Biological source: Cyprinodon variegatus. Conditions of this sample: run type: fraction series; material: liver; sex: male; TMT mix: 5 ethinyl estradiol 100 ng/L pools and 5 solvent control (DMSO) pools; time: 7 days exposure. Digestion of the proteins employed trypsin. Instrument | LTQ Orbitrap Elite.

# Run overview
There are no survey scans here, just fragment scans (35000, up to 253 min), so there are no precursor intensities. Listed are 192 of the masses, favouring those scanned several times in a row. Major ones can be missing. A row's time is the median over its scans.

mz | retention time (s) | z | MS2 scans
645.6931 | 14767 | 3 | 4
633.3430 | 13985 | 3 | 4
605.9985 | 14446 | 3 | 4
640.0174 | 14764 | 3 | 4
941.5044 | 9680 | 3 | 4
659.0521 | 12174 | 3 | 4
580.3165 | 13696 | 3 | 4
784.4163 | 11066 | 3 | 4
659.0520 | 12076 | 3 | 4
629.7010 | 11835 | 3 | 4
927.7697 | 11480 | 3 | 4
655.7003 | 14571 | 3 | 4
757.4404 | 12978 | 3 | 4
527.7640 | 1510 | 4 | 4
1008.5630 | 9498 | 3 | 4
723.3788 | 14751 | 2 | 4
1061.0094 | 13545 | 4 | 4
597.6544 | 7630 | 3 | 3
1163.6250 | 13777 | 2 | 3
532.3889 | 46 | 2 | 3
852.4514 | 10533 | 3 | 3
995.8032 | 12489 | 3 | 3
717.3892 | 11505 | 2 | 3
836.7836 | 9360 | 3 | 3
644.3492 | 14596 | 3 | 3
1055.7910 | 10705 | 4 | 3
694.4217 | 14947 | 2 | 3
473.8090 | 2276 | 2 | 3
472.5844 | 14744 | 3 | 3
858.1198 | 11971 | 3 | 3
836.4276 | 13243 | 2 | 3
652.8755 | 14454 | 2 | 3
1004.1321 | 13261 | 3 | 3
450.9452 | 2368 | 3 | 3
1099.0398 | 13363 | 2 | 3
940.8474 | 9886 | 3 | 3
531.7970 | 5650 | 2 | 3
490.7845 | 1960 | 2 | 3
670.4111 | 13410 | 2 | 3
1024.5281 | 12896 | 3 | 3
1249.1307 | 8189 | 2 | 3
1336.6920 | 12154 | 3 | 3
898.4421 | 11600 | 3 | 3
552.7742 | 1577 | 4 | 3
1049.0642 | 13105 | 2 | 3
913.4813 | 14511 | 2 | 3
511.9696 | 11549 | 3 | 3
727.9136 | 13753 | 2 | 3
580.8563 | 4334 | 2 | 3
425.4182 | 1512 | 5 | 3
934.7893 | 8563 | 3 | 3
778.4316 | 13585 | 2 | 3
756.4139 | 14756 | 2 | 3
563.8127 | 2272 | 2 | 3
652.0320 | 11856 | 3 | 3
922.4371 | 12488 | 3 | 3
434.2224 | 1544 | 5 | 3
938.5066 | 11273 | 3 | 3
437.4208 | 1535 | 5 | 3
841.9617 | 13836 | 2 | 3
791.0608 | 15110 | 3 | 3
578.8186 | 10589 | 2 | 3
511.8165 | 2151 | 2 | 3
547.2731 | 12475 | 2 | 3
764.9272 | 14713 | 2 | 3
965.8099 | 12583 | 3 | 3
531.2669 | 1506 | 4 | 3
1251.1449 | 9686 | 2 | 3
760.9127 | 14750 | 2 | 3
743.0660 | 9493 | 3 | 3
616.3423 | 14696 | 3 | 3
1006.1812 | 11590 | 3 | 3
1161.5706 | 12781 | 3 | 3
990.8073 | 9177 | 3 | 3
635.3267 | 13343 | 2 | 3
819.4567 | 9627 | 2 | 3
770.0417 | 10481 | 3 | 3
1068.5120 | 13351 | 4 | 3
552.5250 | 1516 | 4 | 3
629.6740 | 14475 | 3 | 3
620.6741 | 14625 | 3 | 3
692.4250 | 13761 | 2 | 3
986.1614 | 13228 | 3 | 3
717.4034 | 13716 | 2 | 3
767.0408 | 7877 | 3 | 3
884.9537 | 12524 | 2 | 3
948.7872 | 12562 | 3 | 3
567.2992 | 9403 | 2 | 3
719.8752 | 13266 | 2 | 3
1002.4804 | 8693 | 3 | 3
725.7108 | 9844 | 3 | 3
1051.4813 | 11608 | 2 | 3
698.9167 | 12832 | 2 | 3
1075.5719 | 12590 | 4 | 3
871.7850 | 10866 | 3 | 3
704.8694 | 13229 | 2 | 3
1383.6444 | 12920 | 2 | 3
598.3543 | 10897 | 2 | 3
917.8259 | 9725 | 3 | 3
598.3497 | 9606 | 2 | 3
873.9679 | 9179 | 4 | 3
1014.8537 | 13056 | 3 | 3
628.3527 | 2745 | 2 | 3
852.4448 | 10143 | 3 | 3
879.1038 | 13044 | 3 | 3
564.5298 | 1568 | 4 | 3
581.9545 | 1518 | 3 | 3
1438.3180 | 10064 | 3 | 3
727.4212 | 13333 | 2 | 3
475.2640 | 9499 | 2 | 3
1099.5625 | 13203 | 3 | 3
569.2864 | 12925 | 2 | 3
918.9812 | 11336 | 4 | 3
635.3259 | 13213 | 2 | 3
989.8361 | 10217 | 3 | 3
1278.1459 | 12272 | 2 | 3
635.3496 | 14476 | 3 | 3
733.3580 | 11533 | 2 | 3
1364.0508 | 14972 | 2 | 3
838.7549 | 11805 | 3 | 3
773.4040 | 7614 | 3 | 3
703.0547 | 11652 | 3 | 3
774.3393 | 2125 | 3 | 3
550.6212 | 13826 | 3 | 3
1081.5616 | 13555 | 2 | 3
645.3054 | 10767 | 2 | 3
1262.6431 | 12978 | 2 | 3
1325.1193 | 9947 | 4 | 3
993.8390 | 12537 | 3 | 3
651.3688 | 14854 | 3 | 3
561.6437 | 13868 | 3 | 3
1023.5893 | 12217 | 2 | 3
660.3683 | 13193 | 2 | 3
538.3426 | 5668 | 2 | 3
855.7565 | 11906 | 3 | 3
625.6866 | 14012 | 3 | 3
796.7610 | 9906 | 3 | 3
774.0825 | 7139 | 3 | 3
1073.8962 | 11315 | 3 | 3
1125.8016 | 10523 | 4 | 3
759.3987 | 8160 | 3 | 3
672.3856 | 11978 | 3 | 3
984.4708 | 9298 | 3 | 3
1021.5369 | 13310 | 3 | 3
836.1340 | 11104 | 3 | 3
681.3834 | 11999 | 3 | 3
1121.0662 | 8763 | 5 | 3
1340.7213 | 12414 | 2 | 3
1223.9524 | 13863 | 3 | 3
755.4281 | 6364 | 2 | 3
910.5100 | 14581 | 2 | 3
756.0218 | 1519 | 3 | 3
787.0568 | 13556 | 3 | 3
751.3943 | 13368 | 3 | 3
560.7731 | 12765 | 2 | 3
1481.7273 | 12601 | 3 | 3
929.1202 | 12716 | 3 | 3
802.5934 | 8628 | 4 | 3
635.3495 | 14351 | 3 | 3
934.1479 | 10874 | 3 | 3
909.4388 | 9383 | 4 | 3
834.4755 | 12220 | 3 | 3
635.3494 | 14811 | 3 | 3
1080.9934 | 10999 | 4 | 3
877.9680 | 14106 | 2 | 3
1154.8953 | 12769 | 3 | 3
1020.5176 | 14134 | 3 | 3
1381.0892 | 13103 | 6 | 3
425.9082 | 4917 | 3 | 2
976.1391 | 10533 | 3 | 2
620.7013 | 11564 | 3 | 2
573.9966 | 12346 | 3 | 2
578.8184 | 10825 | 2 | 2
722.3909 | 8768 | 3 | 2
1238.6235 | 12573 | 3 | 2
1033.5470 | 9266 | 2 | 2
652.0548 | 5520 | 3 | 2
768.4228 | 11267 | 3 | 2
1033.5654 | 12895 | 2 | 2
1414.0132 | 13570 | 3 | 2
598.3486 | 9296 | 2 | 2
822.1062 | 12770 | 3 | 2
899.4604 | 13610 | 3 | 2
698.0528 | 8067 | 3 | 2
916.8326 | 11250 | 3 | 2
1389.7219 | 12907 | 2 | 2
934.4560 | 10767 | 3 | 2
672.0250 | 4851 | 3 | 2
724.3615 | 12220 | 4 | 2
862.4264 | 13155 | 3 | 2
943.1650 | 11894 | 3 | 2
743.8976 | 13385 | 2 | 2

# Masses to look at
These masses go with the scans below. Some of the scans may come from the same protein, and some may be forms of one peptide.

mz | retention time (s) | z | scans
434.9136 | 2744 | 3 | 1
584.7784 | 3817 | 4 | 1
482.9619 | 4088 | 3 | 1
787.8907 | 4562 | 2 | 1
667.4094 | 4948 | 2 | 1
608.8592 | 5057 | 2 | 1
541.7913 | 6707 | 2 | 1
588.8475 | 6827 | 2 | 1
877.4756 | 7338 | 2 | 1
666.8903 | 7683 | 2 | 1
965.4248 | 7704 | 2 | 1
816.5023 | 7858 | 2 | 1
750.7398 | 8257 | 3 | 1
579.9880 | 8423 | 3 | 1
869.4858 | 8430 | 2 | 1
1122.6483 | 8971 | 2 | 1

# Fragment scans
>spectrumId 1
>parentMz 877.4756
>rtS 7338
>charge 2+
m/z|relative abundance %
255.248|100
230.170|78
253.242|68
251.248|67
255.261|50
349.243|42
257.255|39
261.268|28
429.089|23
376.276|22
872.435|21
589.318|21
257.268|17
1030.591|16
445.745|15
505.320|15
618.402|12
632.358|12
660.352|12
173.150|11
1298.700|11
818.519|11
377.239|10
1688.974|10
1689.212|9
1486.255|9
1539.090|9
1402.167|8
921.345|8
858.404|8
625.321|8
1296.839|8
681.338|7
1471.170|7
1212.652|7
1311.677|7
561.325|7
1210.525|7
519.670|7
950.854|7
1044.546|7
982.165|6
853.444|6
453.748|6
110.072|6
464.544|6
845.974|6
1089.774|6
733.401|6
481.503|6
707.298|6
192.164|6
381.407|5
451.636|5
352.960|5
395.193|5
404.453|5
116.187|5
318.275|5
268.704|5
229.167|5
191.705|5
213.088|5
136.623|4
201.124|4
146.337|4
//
Best candidate: [TMT6plex]-FM[Oxidation]EAPDSLIEK[TMT6plex] - 90%
Assigned peaks:
- cleaved tag, 230.170
- a1, 349.243
- y1, 376.276
- b6-CH4SO, 872.435
- b3-CH4SO, 589.318
- y7, 1030.591
- y2, 505.320
- y3, 618.402
- b4-CH4SO, 660.352
- y5, 818.519
- b1, 377.239
- a3, 625.321

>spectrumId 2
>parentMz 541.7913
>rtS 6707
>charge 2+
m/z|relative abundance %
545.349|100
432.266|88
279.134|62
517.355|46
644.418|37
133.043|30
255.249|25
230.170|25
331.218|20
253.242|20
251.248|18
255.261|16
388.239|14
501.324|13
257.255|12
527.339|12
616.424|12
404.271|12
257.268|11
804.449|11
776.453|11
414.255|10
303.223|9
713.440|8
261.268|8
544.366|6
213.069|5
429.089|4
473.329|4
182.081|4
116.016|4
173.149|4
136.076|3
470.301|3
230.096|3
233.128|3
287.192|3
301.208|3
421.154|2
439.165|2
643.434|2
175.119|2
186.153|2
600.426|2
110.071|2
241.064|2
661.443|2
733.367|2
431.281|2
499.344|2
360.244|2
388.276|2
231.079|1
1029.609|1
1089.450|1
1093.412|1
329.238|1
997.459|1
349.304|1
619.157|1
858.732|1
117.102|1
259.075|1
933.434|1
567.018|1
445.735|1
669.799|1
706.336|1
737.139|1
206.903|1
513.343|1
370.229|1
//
Best candidate: [TMT6plex]-TTIVC[Carbamidomethyl]PY - 95%
Assigned peaks:
- b3, 545.349
- b2, 432.266
- y2, 279.134
- a3, 517.355
- b4, 644.418
- Imm-C(cam), 133.043
- cleaved tag, 230.170
- b1, 331.218
- b3-H2O, 527.339
- a4, 616.424
- a2, 404.271
- b5, 804.449
- a5, 776.453
- b2-H2O, 414.255
- a1, 303.223
- y1, 182.081
- Imm-Y, 136.076
- y3-H2O, 421.154
- y3, 439.165

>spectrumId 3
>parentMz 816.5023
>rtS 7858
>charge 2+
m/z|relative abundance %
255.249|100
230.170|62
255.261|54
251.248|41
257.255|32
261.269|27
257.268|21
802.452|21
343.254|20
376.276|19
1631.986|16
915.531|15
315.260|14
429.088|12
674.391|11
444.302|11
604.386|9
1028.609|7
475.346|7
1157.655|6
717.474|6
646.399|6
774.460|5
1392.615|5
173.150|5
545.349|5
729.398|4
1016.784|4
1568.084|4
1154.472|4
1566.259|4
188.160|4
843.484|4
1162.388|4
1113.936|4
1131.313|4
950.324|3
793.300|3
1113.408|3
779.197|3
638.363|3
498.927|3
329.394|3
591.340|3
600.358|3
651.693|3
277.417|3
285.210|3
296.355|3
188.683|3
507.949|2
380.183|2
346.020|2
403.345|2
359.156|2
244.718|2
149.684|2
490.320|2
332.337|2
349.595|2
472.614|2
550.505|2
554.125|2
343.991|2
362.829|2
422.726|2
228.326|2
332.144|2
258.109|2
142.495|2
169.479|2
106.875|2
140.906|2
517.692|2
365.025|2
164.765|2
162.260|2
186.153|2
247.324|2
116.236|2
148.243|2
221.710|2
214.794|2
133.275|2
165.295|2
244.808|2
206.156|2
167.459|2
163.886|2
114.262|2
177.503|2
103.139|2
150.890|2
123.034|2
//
Best candidate: [TMT6plex]-LTTEQLLEVK[TMT6plex] - 99%
Assigned peaks:
- cleaved tag, 230.170
- b5, 802.452
- b1, 343.254
- y1, 376.276
- b6, 915.531
- a1, 315.260
- b4, 674.391
- b2, 444.302
- y3, 604.386
- b7, 1028.609
- y2, 475.346
- b8, 1157.655
- y4, 717.474
- a4, 646.399
- a5, 774.460
- b3, 545.349
- TEQ internal, 359.156
- TTE internal, 332.144

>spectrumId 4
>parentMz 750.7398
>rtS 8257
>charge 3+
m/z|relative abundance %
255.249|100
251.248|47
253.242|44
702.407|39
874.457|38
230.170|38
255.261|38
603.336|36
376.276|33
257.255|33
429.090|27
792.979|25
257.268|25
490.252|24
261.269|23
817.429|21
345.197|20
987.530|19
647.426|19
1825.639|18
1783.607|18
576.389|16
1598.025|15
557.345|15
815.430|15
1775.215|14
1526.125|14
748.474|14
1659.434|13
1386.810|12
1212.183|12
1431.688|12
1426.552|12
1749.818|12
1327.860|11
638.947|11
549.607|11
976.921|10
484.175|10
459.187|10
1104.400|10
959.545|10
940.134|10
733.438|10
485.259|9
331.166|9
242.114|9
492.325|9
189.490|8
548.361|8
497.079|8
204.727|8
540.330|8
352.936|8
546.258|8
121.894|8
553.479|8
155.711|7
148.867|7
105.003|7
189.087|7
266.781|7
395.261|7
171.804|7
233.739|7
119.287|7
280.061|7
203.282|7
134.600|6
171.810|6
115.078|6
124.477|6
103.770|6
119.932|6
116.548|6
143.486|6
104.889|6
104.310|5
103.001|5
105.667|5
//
Best candidate: [TMT6plex]-MELVN[Deamidated]GLGGDTNATASLK[TMT6plex] - 99%
Assigned peaks:
- b4, 702.407
- b6, 874.457
- cleaved tag, 230.170
- b3, 603.336
- y1, 376.276
- b2, 490.252
- b5, 817.429
- b7, 987.530
- y4, 647.426
- y3, 576.389
- y15-H2O^2, 815.430
- y5, 748.474
- b12, 1431.688
- a7, 959.545

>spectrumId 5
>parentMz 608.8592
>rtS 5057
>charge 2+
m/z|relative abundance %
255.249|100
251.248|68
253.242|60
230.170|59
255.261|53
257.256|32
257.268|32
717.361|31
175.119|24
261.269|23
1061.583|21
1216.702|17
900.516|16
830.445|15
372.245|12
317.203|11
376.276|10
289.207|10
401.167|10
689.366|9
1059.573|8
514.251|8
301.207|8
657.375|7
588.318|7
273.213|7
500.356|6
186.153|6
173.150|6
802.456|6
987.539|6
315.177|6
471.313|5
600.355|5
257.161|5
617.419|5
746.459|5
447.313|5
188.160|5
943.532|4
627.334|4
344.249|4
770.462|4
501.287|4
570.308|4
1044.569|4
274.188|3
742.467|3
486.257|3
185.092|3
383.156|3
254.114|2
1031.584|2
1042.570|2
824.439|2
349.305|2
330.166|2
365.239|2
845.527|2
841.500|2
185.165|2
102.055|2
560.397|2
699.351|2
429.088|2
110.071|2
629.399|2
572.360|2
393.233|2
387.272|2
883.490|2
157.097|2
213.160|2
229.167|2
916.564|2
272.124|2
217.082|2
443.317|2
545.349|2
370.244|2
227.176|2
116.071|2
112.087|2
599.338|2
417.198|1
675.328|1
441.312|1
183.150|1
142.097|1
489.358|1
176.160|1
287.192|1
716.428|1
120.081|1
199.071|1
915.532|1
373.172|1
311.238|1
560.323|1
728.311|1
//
Best candidate: [TMT6plex]-SPSSELLVR - 99%
Assigned peaks:
- cleaved tag, 230.170
- b5, 717.361
- y1, 175.119
- y8, 900.516
- b6, 830.445
- b1, 317.203
- a1, 289.207
- a5, 689.366
- b4, 588.318
- y4, 500.356
- a6, 802.456
- y2-NH3, 257.161
- b7, 943.532
- b3, 501.287
- b4-H2O, 570.308
- y2, 274.188
- Imm-E, 102.055
- b5-H2O, 699.351
- y5, 629.399
- y7-H2O^2, 393.233
- y3, 387.272
- y8-NH3, 883.490
- y3-NH3, 370.244
- Imm-R-NH3, 112.087
- y6, 716.428
- a7, 915.532
- a4, 560.323
Probably co-isolated: [TMT6plex]-AAVEGLAK[TMT6plex], charge 2, m/z 608.89; its peaks: b2 372.245, y1 376.276, y2 447.313, b3 471.313, y3 560.397, b4 600.355, y4 617.419, b5 657.375, y5 746.459, b6 770.462, b7 841.500, y6 845.527, y7 916.564

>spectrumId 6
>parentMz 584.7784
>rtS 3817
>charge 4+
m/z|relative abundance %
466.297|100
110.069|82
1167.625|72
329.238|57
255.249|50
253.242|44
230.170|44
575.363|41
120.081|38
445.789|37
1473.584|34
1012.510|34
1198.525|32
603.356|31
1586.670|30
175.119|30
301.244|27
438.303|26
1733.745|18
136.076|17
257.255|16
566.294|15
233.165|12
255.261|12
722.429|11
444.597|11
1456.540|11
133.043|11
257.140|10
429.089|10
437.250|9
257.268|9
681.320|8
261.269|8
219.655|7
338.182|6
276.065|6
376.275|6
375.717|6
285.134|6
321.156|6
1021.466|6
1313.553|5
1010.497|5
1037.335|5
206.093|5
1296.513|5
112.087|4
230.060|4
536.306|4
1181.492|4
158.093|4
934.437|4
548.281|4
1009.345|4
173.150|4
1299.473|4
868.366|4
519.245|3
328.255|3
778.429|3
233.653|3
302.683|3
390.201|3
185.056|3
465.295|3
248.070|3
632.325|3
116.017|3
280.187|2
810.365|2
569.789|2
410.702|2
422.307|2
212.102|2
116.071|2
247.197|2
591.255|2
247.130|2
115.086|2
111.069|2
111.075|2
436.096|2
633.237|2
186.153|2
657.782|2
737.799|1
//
Best candidate: [TMT6plex]-VHHFIC[Carbamidomethyl]DC[Carbamidomethyl]SNRDEVYR - 99%
Assigned peaks:
- b2, 466.297
- Imm-H, 110.069
- b1, 329.238
- cleaved tag, 230.170
- a3, 575.363
- Imm-F, 120.081
- y11, 1473.584
- y9, 1198.525
- b3, 603.356
- y12, 1586.670
- y1, 175.119
- a1, 301.244
- a2, 438.303
- y13, 1733.745
- Imm-Y, 136.076
- y4, 566.294
- Imm-C(cam), 133.043
- HF-CO internal, 257.140
- y3, 437.250
- y5, 681.320
- y2, 338.182
- C[Carbamidomethyl]D internal, 276.065
- b4^2, 375.717
- HF internal, 285.134
- y2-NH3, 321.156
- y8-NH3, 1021.466
- y10, 1313.553
- Imm-R-NH3, 112.087
- C[Carbamidomethyl]S-H2O internal, 230.060
- y9-NH3, 1181.492
- y1-NH3, 158.093
- y7-NH3, 934.437
- y4-H2O, 548.281
- b2^2, 233.653
- C[Carbamidomethyl]S internal, 248.070
- b7^2, 569.789
- y6-NH3^2, 410.702
- y9-NH3^2, 591.255
- C[Carbamidomethyl]DC[Carbamidomethyl] internal, 436.096

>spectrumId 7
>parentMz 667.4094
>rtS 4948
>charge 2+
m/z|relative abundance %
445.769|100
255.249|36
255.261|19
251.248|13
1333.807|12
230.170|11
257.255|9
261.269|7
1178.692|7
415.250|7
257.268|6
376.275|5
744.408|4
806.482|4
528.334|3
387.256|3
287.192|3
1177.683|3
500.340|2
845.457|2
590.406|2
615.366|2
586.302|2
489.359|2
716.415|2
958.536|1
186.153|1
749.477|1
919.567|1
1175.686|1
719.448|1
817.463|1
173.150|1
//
Best candidate: [TMT6plex]-GQISETLK[TMT6plex] - 99%
Assigned peaks:
- p, 1333.807
- cleaved tag, 230.170
- b2, 415.250
- y1, 376.275
- b5, 744.408
- y5, 806.482
- b3, 528.334
- a2, 387.256
- b1, 287.192
- a3, 500.340
- b6, 845.457
- y3, 590.406
- b4, 615.366
- y2, 489.359
- a5, 716.415
- b7, 958.536
- y6, 919.567
- y4, 719.448
- a6, 817.463

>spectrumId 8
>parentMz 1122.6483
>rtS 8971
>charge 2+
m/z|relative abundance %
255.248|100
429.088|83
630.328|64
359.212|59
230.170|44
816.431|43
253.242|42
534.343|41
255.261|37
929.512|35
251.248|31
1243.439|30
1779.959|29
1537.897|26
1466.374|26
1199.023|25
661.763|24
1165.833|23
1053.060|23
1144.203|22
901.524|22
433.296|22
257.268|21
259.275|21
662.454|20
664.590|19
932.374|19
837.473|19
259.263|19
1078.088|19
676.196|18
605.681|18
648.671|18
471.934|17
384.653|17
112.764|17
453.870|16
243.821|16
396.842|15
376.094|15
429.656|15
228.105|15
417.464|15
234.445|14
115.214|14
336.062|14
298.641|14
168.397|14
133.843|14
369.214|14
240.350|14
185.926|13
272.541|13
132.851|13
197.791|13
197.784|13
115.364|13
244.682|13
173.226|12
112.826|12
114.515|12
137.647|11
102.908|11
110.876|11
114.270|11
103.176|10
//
Best candidate: [TMT6plex]-EVGDVSILVN[Deamidated]NAGIVTGK[TMT6plex] - 25%; [TMT6plex]-EVGDVSILVNN[Deamidated]AGIVTGK[TMT6plex] - 20%
Assigned peaks (first sequence):
- b4, 630.328
- b1, 359.212
- cleaved tag, 230.170
- b6, 816.431
- y3, 534.343
- b7, 929.512
- y2, 433.296

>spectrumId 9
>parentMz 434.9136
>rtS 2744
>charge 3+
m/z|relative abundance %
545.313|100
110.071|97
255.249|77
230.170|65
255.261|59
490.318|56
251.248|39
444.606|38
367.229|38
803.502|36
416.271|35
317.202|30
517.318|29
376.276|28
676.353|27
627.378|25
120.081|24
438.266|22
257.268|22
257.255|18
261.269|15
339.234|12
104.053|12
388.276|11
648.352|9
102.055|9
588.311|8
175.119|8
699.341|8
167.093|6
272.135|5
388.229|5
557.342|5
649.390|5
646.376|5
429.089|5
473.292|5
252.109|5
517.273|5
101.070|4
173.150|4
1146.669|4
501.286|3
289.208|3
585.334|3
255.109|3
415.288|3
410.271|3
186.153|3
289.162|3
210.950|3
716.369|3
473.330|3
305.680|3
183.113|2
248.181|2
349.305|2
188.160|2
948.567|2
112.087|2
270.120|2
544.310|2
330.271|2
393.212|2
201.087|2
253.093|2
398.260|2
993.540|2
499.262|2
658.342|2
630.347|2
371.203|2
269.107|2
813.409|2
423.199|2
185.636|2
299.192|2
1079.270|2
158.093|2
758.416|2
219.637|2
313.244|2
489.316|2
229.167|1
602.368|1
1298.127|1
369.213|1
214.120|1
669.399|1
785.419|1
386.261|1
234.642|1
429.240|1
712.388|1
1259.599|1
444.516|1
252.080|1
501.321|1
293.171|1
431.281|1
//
Best candidate: [TMT6plex]-SVEMHNK[TMT6plex] - 98%
Assigned peaks:
- b3, 545.313
- Imm-H, 110.071
- cleaved tag, 230.170
- y2, 490.318
- b2, 416.271
- b1, 317.202
- a3, 517.318
- y1, 376.276
- b4, 676.353
- y3, 627.378
- Imm-M, 104.053
- a2, 388.276
- Imm-E, 102.055
- y2-NH3, 473.292
- HN internal, 252.109
- a1, 289.208
- y3-NH3^2, 305.680
- b2-H2O, 398.260
- b4-H2O, 658.342
- y4-NH3^2, 371.203
- MH internal, 269.107
- b5, 813.409
- y4, 758.416
- a5, 785.419
- p-NH3^3, 429.240
Probably co-isolated: [TMT6plex]-HAFQAEVNR, charge 3, m/z 434.24; its peaks: y1 175.119, y2 289.162, y3 388.229, b2 438.266, y4 517.273, b3 585.334, y5 588.311, y6 716.369

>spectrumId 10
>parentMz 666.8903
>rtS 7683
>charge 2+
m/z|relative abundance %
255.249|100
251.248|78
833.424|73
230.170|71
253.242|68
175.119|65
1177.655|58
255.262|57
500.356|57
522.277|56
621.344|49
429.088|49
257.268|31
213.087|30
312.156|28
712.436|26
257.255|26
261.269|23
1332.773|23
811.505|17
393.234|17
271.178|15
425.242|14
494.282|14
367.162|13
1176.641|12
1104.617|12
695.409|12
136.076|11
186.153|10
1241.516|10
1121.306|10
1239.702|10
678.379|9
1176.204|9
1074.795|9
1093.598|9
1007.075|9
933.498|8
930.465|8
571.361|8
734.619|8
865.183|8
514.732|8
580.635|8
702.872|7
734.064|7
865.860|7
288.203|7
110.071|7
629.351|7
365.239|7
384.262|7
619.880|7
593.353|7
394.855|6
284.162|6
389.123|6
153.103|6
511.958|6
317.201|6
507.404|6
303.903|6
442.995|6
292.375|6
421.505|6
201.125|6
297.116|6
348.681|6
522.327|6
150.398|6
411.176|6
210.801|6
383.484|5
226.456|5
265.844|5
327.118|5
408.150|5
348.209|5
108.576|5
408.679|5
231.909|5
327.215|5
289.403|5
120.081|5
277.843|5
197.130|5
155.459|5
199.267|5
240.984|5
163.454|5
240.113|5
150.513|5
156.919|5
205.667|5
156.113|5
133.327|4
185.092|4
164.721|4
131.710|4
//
Best candidate: [TMT6plex]-YEVPDVLIR - 99%
Assigned peaks:
- b5, 833.424
- cleaved tag, 230.170
- y1, 175.119
- y4, 500.356
- b2, 522.277
- b3, 621.344
- VPD internal, 312.156
- y6, 712.436
- p, 1332.773
- y7, 811.505
- b1, 393.234
- y2-NH3, 271.178
- PDVL internal, 425.242
- a2, 494.282
- y6-NH3, 695.409
- Imm-Y, 136.076
- y2, 288.203
- a1, 365.239
- y3-NH3, 384.262
- a3, 593.353
- y6-NH3^2, 348.209

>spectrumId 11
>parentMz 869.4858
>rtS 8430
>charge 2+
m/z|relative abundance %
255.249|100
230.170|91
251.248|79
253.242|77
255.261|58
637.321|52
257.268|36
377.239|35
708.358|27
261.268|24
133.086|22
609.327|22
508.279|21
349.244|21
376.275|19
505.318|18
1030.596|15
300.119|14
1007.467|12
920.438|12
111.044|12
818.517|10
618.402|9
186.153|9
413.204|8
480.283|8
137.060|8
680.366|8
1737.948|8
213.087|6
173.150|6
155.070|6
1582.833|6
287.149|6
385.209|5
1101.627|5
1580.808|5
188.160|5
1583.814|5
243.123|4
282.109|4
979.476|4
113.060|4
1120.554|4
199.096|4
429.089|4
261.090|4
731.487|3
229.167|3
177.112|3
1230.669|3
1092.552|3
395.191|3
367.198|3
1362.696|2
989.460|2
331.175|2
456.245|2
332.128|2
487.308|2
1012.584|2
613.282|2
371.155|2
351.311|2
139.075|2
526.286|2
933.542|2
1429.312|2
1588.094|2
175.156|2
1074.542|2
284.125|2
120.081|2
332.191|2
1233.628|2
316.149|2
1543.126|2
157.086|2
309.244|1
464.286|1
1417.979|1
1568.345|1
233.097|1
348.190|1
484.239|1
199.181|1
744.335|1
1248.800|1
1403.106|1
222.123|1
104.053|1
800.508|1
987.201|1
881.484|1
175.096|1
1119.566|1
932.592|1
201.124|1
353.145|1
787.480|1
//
Relative to scan 1, the neutral mass is about 15.98 Da lighter. The peaks in common include scan 1's b1, y1, y2, y3, y5 and y7.
Best candidate: [TMT6plex]-FMEAPDSLIEK[TMT6plex] - 90%
Assigned peaks:
- cleaved tag, 230.170
- b3, 637.321
- b1, 377.239
- b4, 708.358
- a3, 609.327
- b2, 508.279
- a1, 349.244
- y1, 376.275
- y2, 505.318
- y7, 1030.596
- PDS internal, 300.119
- b7, 1007.467
- b6, 920.438
- y5, 818.517
- y3, 618.402
- PDSL internal, 413.204
- a2, 480.283
- a4, 680.366
- p, 1737.948
- y8, 1101.627
- PDS-H2O internal, 282.109
- a7, 979.476
- b8, 1120.554
- y4, 731.487
- y9, 1230.669
- a8, 1092.552
- b7-H2O, 989.460
- MEA internal, 332.128
- y2-H2O, 487.308
- y7-H2O, 1012.584
- APDS internal, 371.155
- PDSLI internal, 526.286
- y6, 933.542
- APD internal, 284.125
- Imm-F, 120.081
- b9, 1233.628
- DSL internal, 316.149
- Imm-M, 104.053
- y5-H2O, 800.508

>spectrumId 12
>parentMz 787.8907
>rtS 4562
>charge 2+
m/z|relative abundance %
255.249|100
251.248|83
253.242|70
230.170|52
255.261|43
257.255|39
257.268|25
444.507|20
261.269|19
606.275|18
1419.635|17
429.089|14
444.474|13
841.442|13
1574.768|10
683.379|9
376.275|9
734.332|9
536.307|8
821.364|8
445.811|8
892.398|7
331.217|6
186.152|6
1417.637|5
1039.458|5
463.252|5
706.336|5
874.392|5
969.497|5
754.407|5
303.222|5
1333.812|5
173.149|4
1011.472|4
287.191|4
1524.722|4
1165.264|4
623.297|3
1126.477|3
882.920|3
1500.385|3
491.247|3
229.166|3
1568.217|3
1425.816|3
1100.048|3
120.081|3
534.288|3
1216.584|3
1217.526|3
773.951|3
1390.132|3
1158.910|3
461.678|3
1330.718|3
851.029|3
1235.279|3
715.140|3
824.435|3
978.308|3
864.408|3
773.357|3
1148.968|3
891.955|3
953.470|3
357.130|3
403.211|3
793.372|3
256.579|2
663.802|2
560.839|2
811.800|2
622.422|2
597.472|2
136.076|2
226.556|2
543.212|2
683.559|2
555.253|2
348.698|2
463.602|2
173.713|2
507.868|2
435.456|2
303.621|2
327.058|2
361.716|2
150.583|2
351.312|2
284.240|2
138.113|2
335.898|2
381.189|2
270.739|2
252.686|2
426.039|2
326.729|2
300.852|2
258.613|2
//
Best candidate: [TMT6plex]-TC[Carbamidomethyl]DQSAFC[Carbamidomethyl]K[TMT6plex] - 90%
Assigned peaks:
- cleaved tag, 230.170
- b3, 606.275
- y5, 841.442
- p, 1574.768
- y3, 683.379
- y1, 376.275
- b4, 734.332
- y2, 536.307
- b5, 821.364
- b6, 892.398
- b1, 331.217
- b7, 1039.458
- a2, 463.252
- a4, 706.336
- b6-H2O, 874.392
- y6, 969.497
- y4, 754.407
- a1, 303.222
- a7, 1011.472
- b2, 491.247
- Imm-F, 120.081
- a6, 864.408
- a5, 793.372

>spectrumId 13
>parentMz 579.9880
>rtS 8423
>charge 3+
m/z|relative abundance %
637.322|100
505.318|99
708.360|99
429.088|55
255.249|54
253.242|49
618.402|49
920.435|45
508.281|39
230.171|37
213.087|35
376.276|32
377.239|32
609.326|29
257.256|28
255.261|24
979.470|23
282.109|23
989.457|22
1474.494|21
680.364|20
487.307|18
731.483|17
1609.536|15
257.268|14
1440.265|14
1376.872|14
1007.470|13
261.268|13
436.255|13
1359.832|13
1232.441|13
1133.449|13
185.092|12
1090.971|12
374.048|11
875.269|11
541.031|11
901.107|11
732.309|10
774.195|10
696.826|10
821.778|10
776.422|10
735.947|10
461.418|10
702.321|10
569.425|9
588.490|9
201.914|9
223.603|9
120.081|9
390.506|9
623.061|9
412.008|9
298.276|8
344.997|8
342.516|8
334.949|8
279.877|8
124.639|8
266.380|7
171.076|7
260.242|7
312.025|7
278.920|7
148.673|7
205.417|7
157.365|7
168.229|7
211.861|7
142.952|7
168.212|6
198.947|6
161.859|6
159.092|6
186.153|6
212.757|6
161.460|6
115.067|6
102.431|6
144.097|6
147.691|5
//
The same neutral mass as scan 11, at another charge and at about the same time. The peaks in common include scan 11's b3, b4, b6, b7, y1, y2, y3 and y4.
Best candidate: [TMT6plex]-FMEAPDSLIEK[TMT6plex] - 99%
Assigned peaks:
- b3, 637.322
- y2, 505.318
- b4, 708.360
- y3, 618.402
- b6, 920.435
- b2, 508.281
- cleaved tag, 230.171
- PD internal, 213.087
- y1, 376.276
- b1, 377.239
- a3, 609.326
- a7, 979.470
- b7-H2O, 989.457
- a4, 680.364
- y2-H2O, 487.307
- y4, 731.483
- b7, 1007.470
- PD-CO internal, 185.092
- Imm-F, 120.081

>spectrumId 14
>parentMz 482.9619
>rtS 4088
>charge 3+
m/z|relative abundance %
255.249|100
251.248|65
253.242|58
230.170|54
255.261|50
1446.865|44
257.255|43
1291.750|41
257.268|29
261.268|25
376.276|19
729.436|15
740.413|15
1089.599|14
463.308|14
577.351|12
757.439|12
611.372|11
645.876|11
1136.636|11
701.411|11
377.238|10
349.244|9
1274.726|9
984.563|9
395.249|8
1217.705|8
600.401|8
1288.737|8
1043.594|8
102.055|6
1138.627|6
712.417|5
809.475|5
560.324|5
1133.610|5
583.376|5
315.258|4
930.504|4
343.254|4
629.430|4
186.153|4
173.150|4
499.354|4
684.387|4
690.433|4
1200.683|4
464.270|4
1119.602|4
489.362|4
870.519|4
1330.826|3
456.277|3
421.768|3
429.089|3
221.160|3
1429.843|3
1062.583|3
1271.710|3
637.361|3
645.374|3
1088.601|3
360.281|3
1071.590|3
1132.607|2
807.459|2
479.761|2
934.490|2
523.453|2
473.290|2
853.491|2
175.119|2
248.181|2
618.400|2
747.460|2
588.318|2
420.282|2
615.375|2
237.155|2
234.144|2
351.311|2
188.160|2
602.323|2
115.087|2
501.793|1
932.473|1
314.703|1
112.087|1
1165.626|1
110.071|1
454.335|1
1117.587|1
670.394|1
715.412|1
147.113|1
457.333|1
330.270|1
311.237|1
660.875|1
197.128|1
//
Best candidate: [TMT6plex]-LREELNSK[TMT6plex] - 90%
Assigned peaks:
- cleaved tag, 230.170
- p, 1446.865
- y1, 376.276
- b4-NH3, 740.413
- y2, 463.308
- y3, 577.351
- b4, 757.439
- b3-NH3, 611.372
- b6, 984.563
- a3, 600.401
- Imm-E, 102.055
- y3-NH3, 560.324
- a1, 315.258
- y6-H2O, 930.504
- b1, 343.254
- b2, 499.354
- y4, 690.433
- b5, 870.519
- b7, 1071.590
- b5-NH3, 853.491
- b3^2, 314.703
- Imm-R-NH3, 112.087

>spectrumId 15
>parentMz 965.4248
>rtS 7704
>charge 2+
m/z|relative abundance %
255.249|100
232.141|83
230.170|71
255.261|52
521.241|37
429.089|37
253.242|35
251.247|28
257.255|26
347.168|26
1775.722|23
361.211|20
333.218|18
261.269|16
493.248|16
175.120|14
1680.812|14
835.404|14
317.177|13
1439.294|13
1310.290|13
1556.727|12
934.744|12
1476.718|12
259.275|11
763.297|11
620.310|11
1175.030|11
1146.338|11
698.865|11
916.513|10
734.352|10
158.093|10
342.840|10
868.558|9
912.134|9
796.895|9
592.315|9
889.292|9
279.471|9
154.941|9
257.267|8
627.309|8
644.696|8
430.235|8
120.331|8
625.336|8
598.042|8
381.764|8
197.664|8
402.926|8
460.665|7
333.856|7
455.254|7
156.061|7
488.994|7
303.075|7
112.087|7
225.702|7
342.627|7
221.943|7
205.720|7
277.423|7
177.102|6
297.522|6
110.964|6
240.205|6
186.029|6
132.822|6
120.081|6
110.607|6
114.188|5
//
Best candidate: [TMT6plex]-MC[Carbamidomethyl]VNTEWGGFGDDGR - 99%
Assigned peaks:
- y2, 232.141
- cleaved tag, 230.170
- b2, 521.241
- y3, 347.168
- b1, 361.211
- a1, 333.218
- a2, 493.248
- y1, 175.120
- b5, 835.404
- y8-NH3, 763.297
- b3, 620.310
- b4, 734.352
- y1-NH3, 158.093
- a3, 592.315
- Imm-R-NH3, 112.087
- Imm-F, 120.081

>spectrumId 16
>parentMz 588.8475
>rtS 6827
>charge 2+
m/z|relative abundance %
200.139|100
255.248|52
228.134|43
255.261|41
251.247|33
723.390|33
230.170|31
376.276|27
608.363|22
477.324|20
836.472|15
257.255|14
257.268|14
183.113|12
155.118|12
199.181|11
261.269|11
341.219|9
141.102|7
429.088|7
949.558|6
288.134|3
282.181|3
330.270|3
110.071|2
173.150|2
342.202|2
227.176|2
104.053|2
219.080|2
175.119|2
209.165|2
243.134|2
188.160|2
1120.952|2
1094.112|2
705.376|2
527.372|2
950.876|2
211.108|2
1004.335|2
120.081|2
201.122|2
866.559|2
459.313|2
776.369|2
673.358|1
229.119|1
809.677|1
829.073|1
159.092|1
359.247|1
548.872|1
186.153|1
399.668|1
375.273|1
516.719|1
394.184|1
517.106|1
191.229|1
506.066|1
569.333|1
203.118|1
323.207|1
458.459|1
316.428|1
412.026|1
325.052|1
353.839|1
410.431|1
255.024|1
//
Best candidate: NILIDMTK[TMT6plex] - 99%
Assigned peaks:
- a2, 200.139
- b2, 228.134
- y4, 723.390
- cleaved tag, 230.170
- y1, 376.276
- y3, 608.363
- y2, 477.324
- y5, 836.472
- IL-CO internal, 199.181
- b3, 341.219
- y6, 949.558
- LID internal, 342.202
- IL internal, 227.176
- Imm-M, 104.053
- y4-H2O, 705.376
- b2-NH3, 211.108
- ID-CO internal, 201.122
- y2-H2O, 459.313
- ID internal, 229.119
- y1-NH3, 359.247
- b5, 569.333
- b3-H2O, 323.207

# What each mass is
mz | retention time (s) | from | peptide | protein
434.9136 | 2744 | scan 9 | [TMT6plex]-SVEMHNK[TMT6plex] | hexokinase (A0A3Q2CRP7)
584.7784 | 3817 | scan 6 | [TMT6plex]-VHHFIC[Carbamidomethyl]DC[Carbamidomethyl]SNRDEVYR | Short chain dehydrogenase/reductase family 16C, member 5a (A0A3Q2DGL0)
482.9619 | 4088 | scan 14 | [TMT6plex]-LREELNSK[TMT6plex] | hexokinase (A0A3Q2CRP7)
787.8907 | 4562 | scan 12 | [TMT6plex]-TC[Carbamidomethyl]DQSAFC[Carbamidomethyl]K[TMT6plex] | Neutral alpha-glucosidase AB (A0A3Q2CWG7)
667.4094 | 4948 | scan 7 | [TMT6plex]-GQISETLK[TMT6plex] | hexokinase (A0A3Q2CRP7)
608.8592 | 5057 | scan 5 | [TMT6plex]-SPSSELLVR | Neutral alpha-glucosidase AB (A0A3Q2CWG7)
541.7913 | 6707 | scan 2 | [TMT6plex]-TTIVC[Carbamidomethyl]PY | Short chain dehydrogenase/reductase family 16C, member 5a (A0A3Q2DGL0)
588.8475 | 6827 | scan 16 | NILIDMTK[TMT6plex] | hexokinase (A0A3Q2CRP7)
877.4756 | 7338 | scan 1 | [TMT6plex]-FM[Oxidation]EAPDSLIEK[TMT6plex] | Short chain dehydrogenase/reductase family 16C, member 5a (A0A3Q2DGL0)
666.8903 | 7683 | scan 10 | [TMT6plex]-YEVPDVLIR | Neutral alpha-glucosidase AB (A0A3Q2CWG7)
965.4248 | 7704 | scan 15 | [TMT6plex]-MC[Carbamidomethyl]VNTEWGGFGDDGR | hexokinase (A0A3Q2CRP7)
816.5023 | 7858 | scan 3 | [TMT6plex]-LTTEQLLEVK[TMT6plex] | hexokinase (A0A3Q2CRP7)
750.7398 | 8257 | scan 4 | [TMT6plex]-MELVN[Deamidated]GLGGDTNATASLK[TMT6plex] | hexokinase (A0A3Q2CRP7)
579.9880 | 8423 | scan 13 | [TMT6plex]-FMEAPDSLIEK[TMT6plex] | Short chain dehydrogenase/reductase family 16C, member 5a (A0A3Q2DGL0)
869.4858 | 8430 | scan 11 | [TMT6plex]-FMEAPDSLIEK[TMT6plex] | Short chain dehydrogenase/reductase family 16C, member 5a (A0A3Q2DGL0)
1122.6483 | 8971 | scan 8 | [TMT6plex]-EVGDVSILVN[Deamidated]NAGIVTGK[TMT6plex] (only a guess) | Short chain dehydrogenase/reductase family 16C, member 5a (A0A3Q2DGL0), if the peptide is right

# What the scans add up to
- Scans 1, 2, 6, 11 and 13: 3 peptides of Short chain dehydrogenase/reductase family 16C, member 5a (A0A3Q2DGL0). These scans cover residues 88-103, 130-140 and 214-220 of its 306 residues. Scan 8 may belong here too.
- Scans 3, 4, 7, 9, 14, 15 and 16: 7 peptides of hexokinase (A0A3Q2CRP7). These scans cover residues 45-62, 255-269, 479-488, 552-558, 756-763, 770-777 and 911-918 of its 918 residues.
- Scans 5, 10 and 12: 3 peptides of Neutral alpha-glucosidase AB (A0A3Q2CWG7). These scans cover residues 33-41, 106-114 and 662-670 of its 951 residues.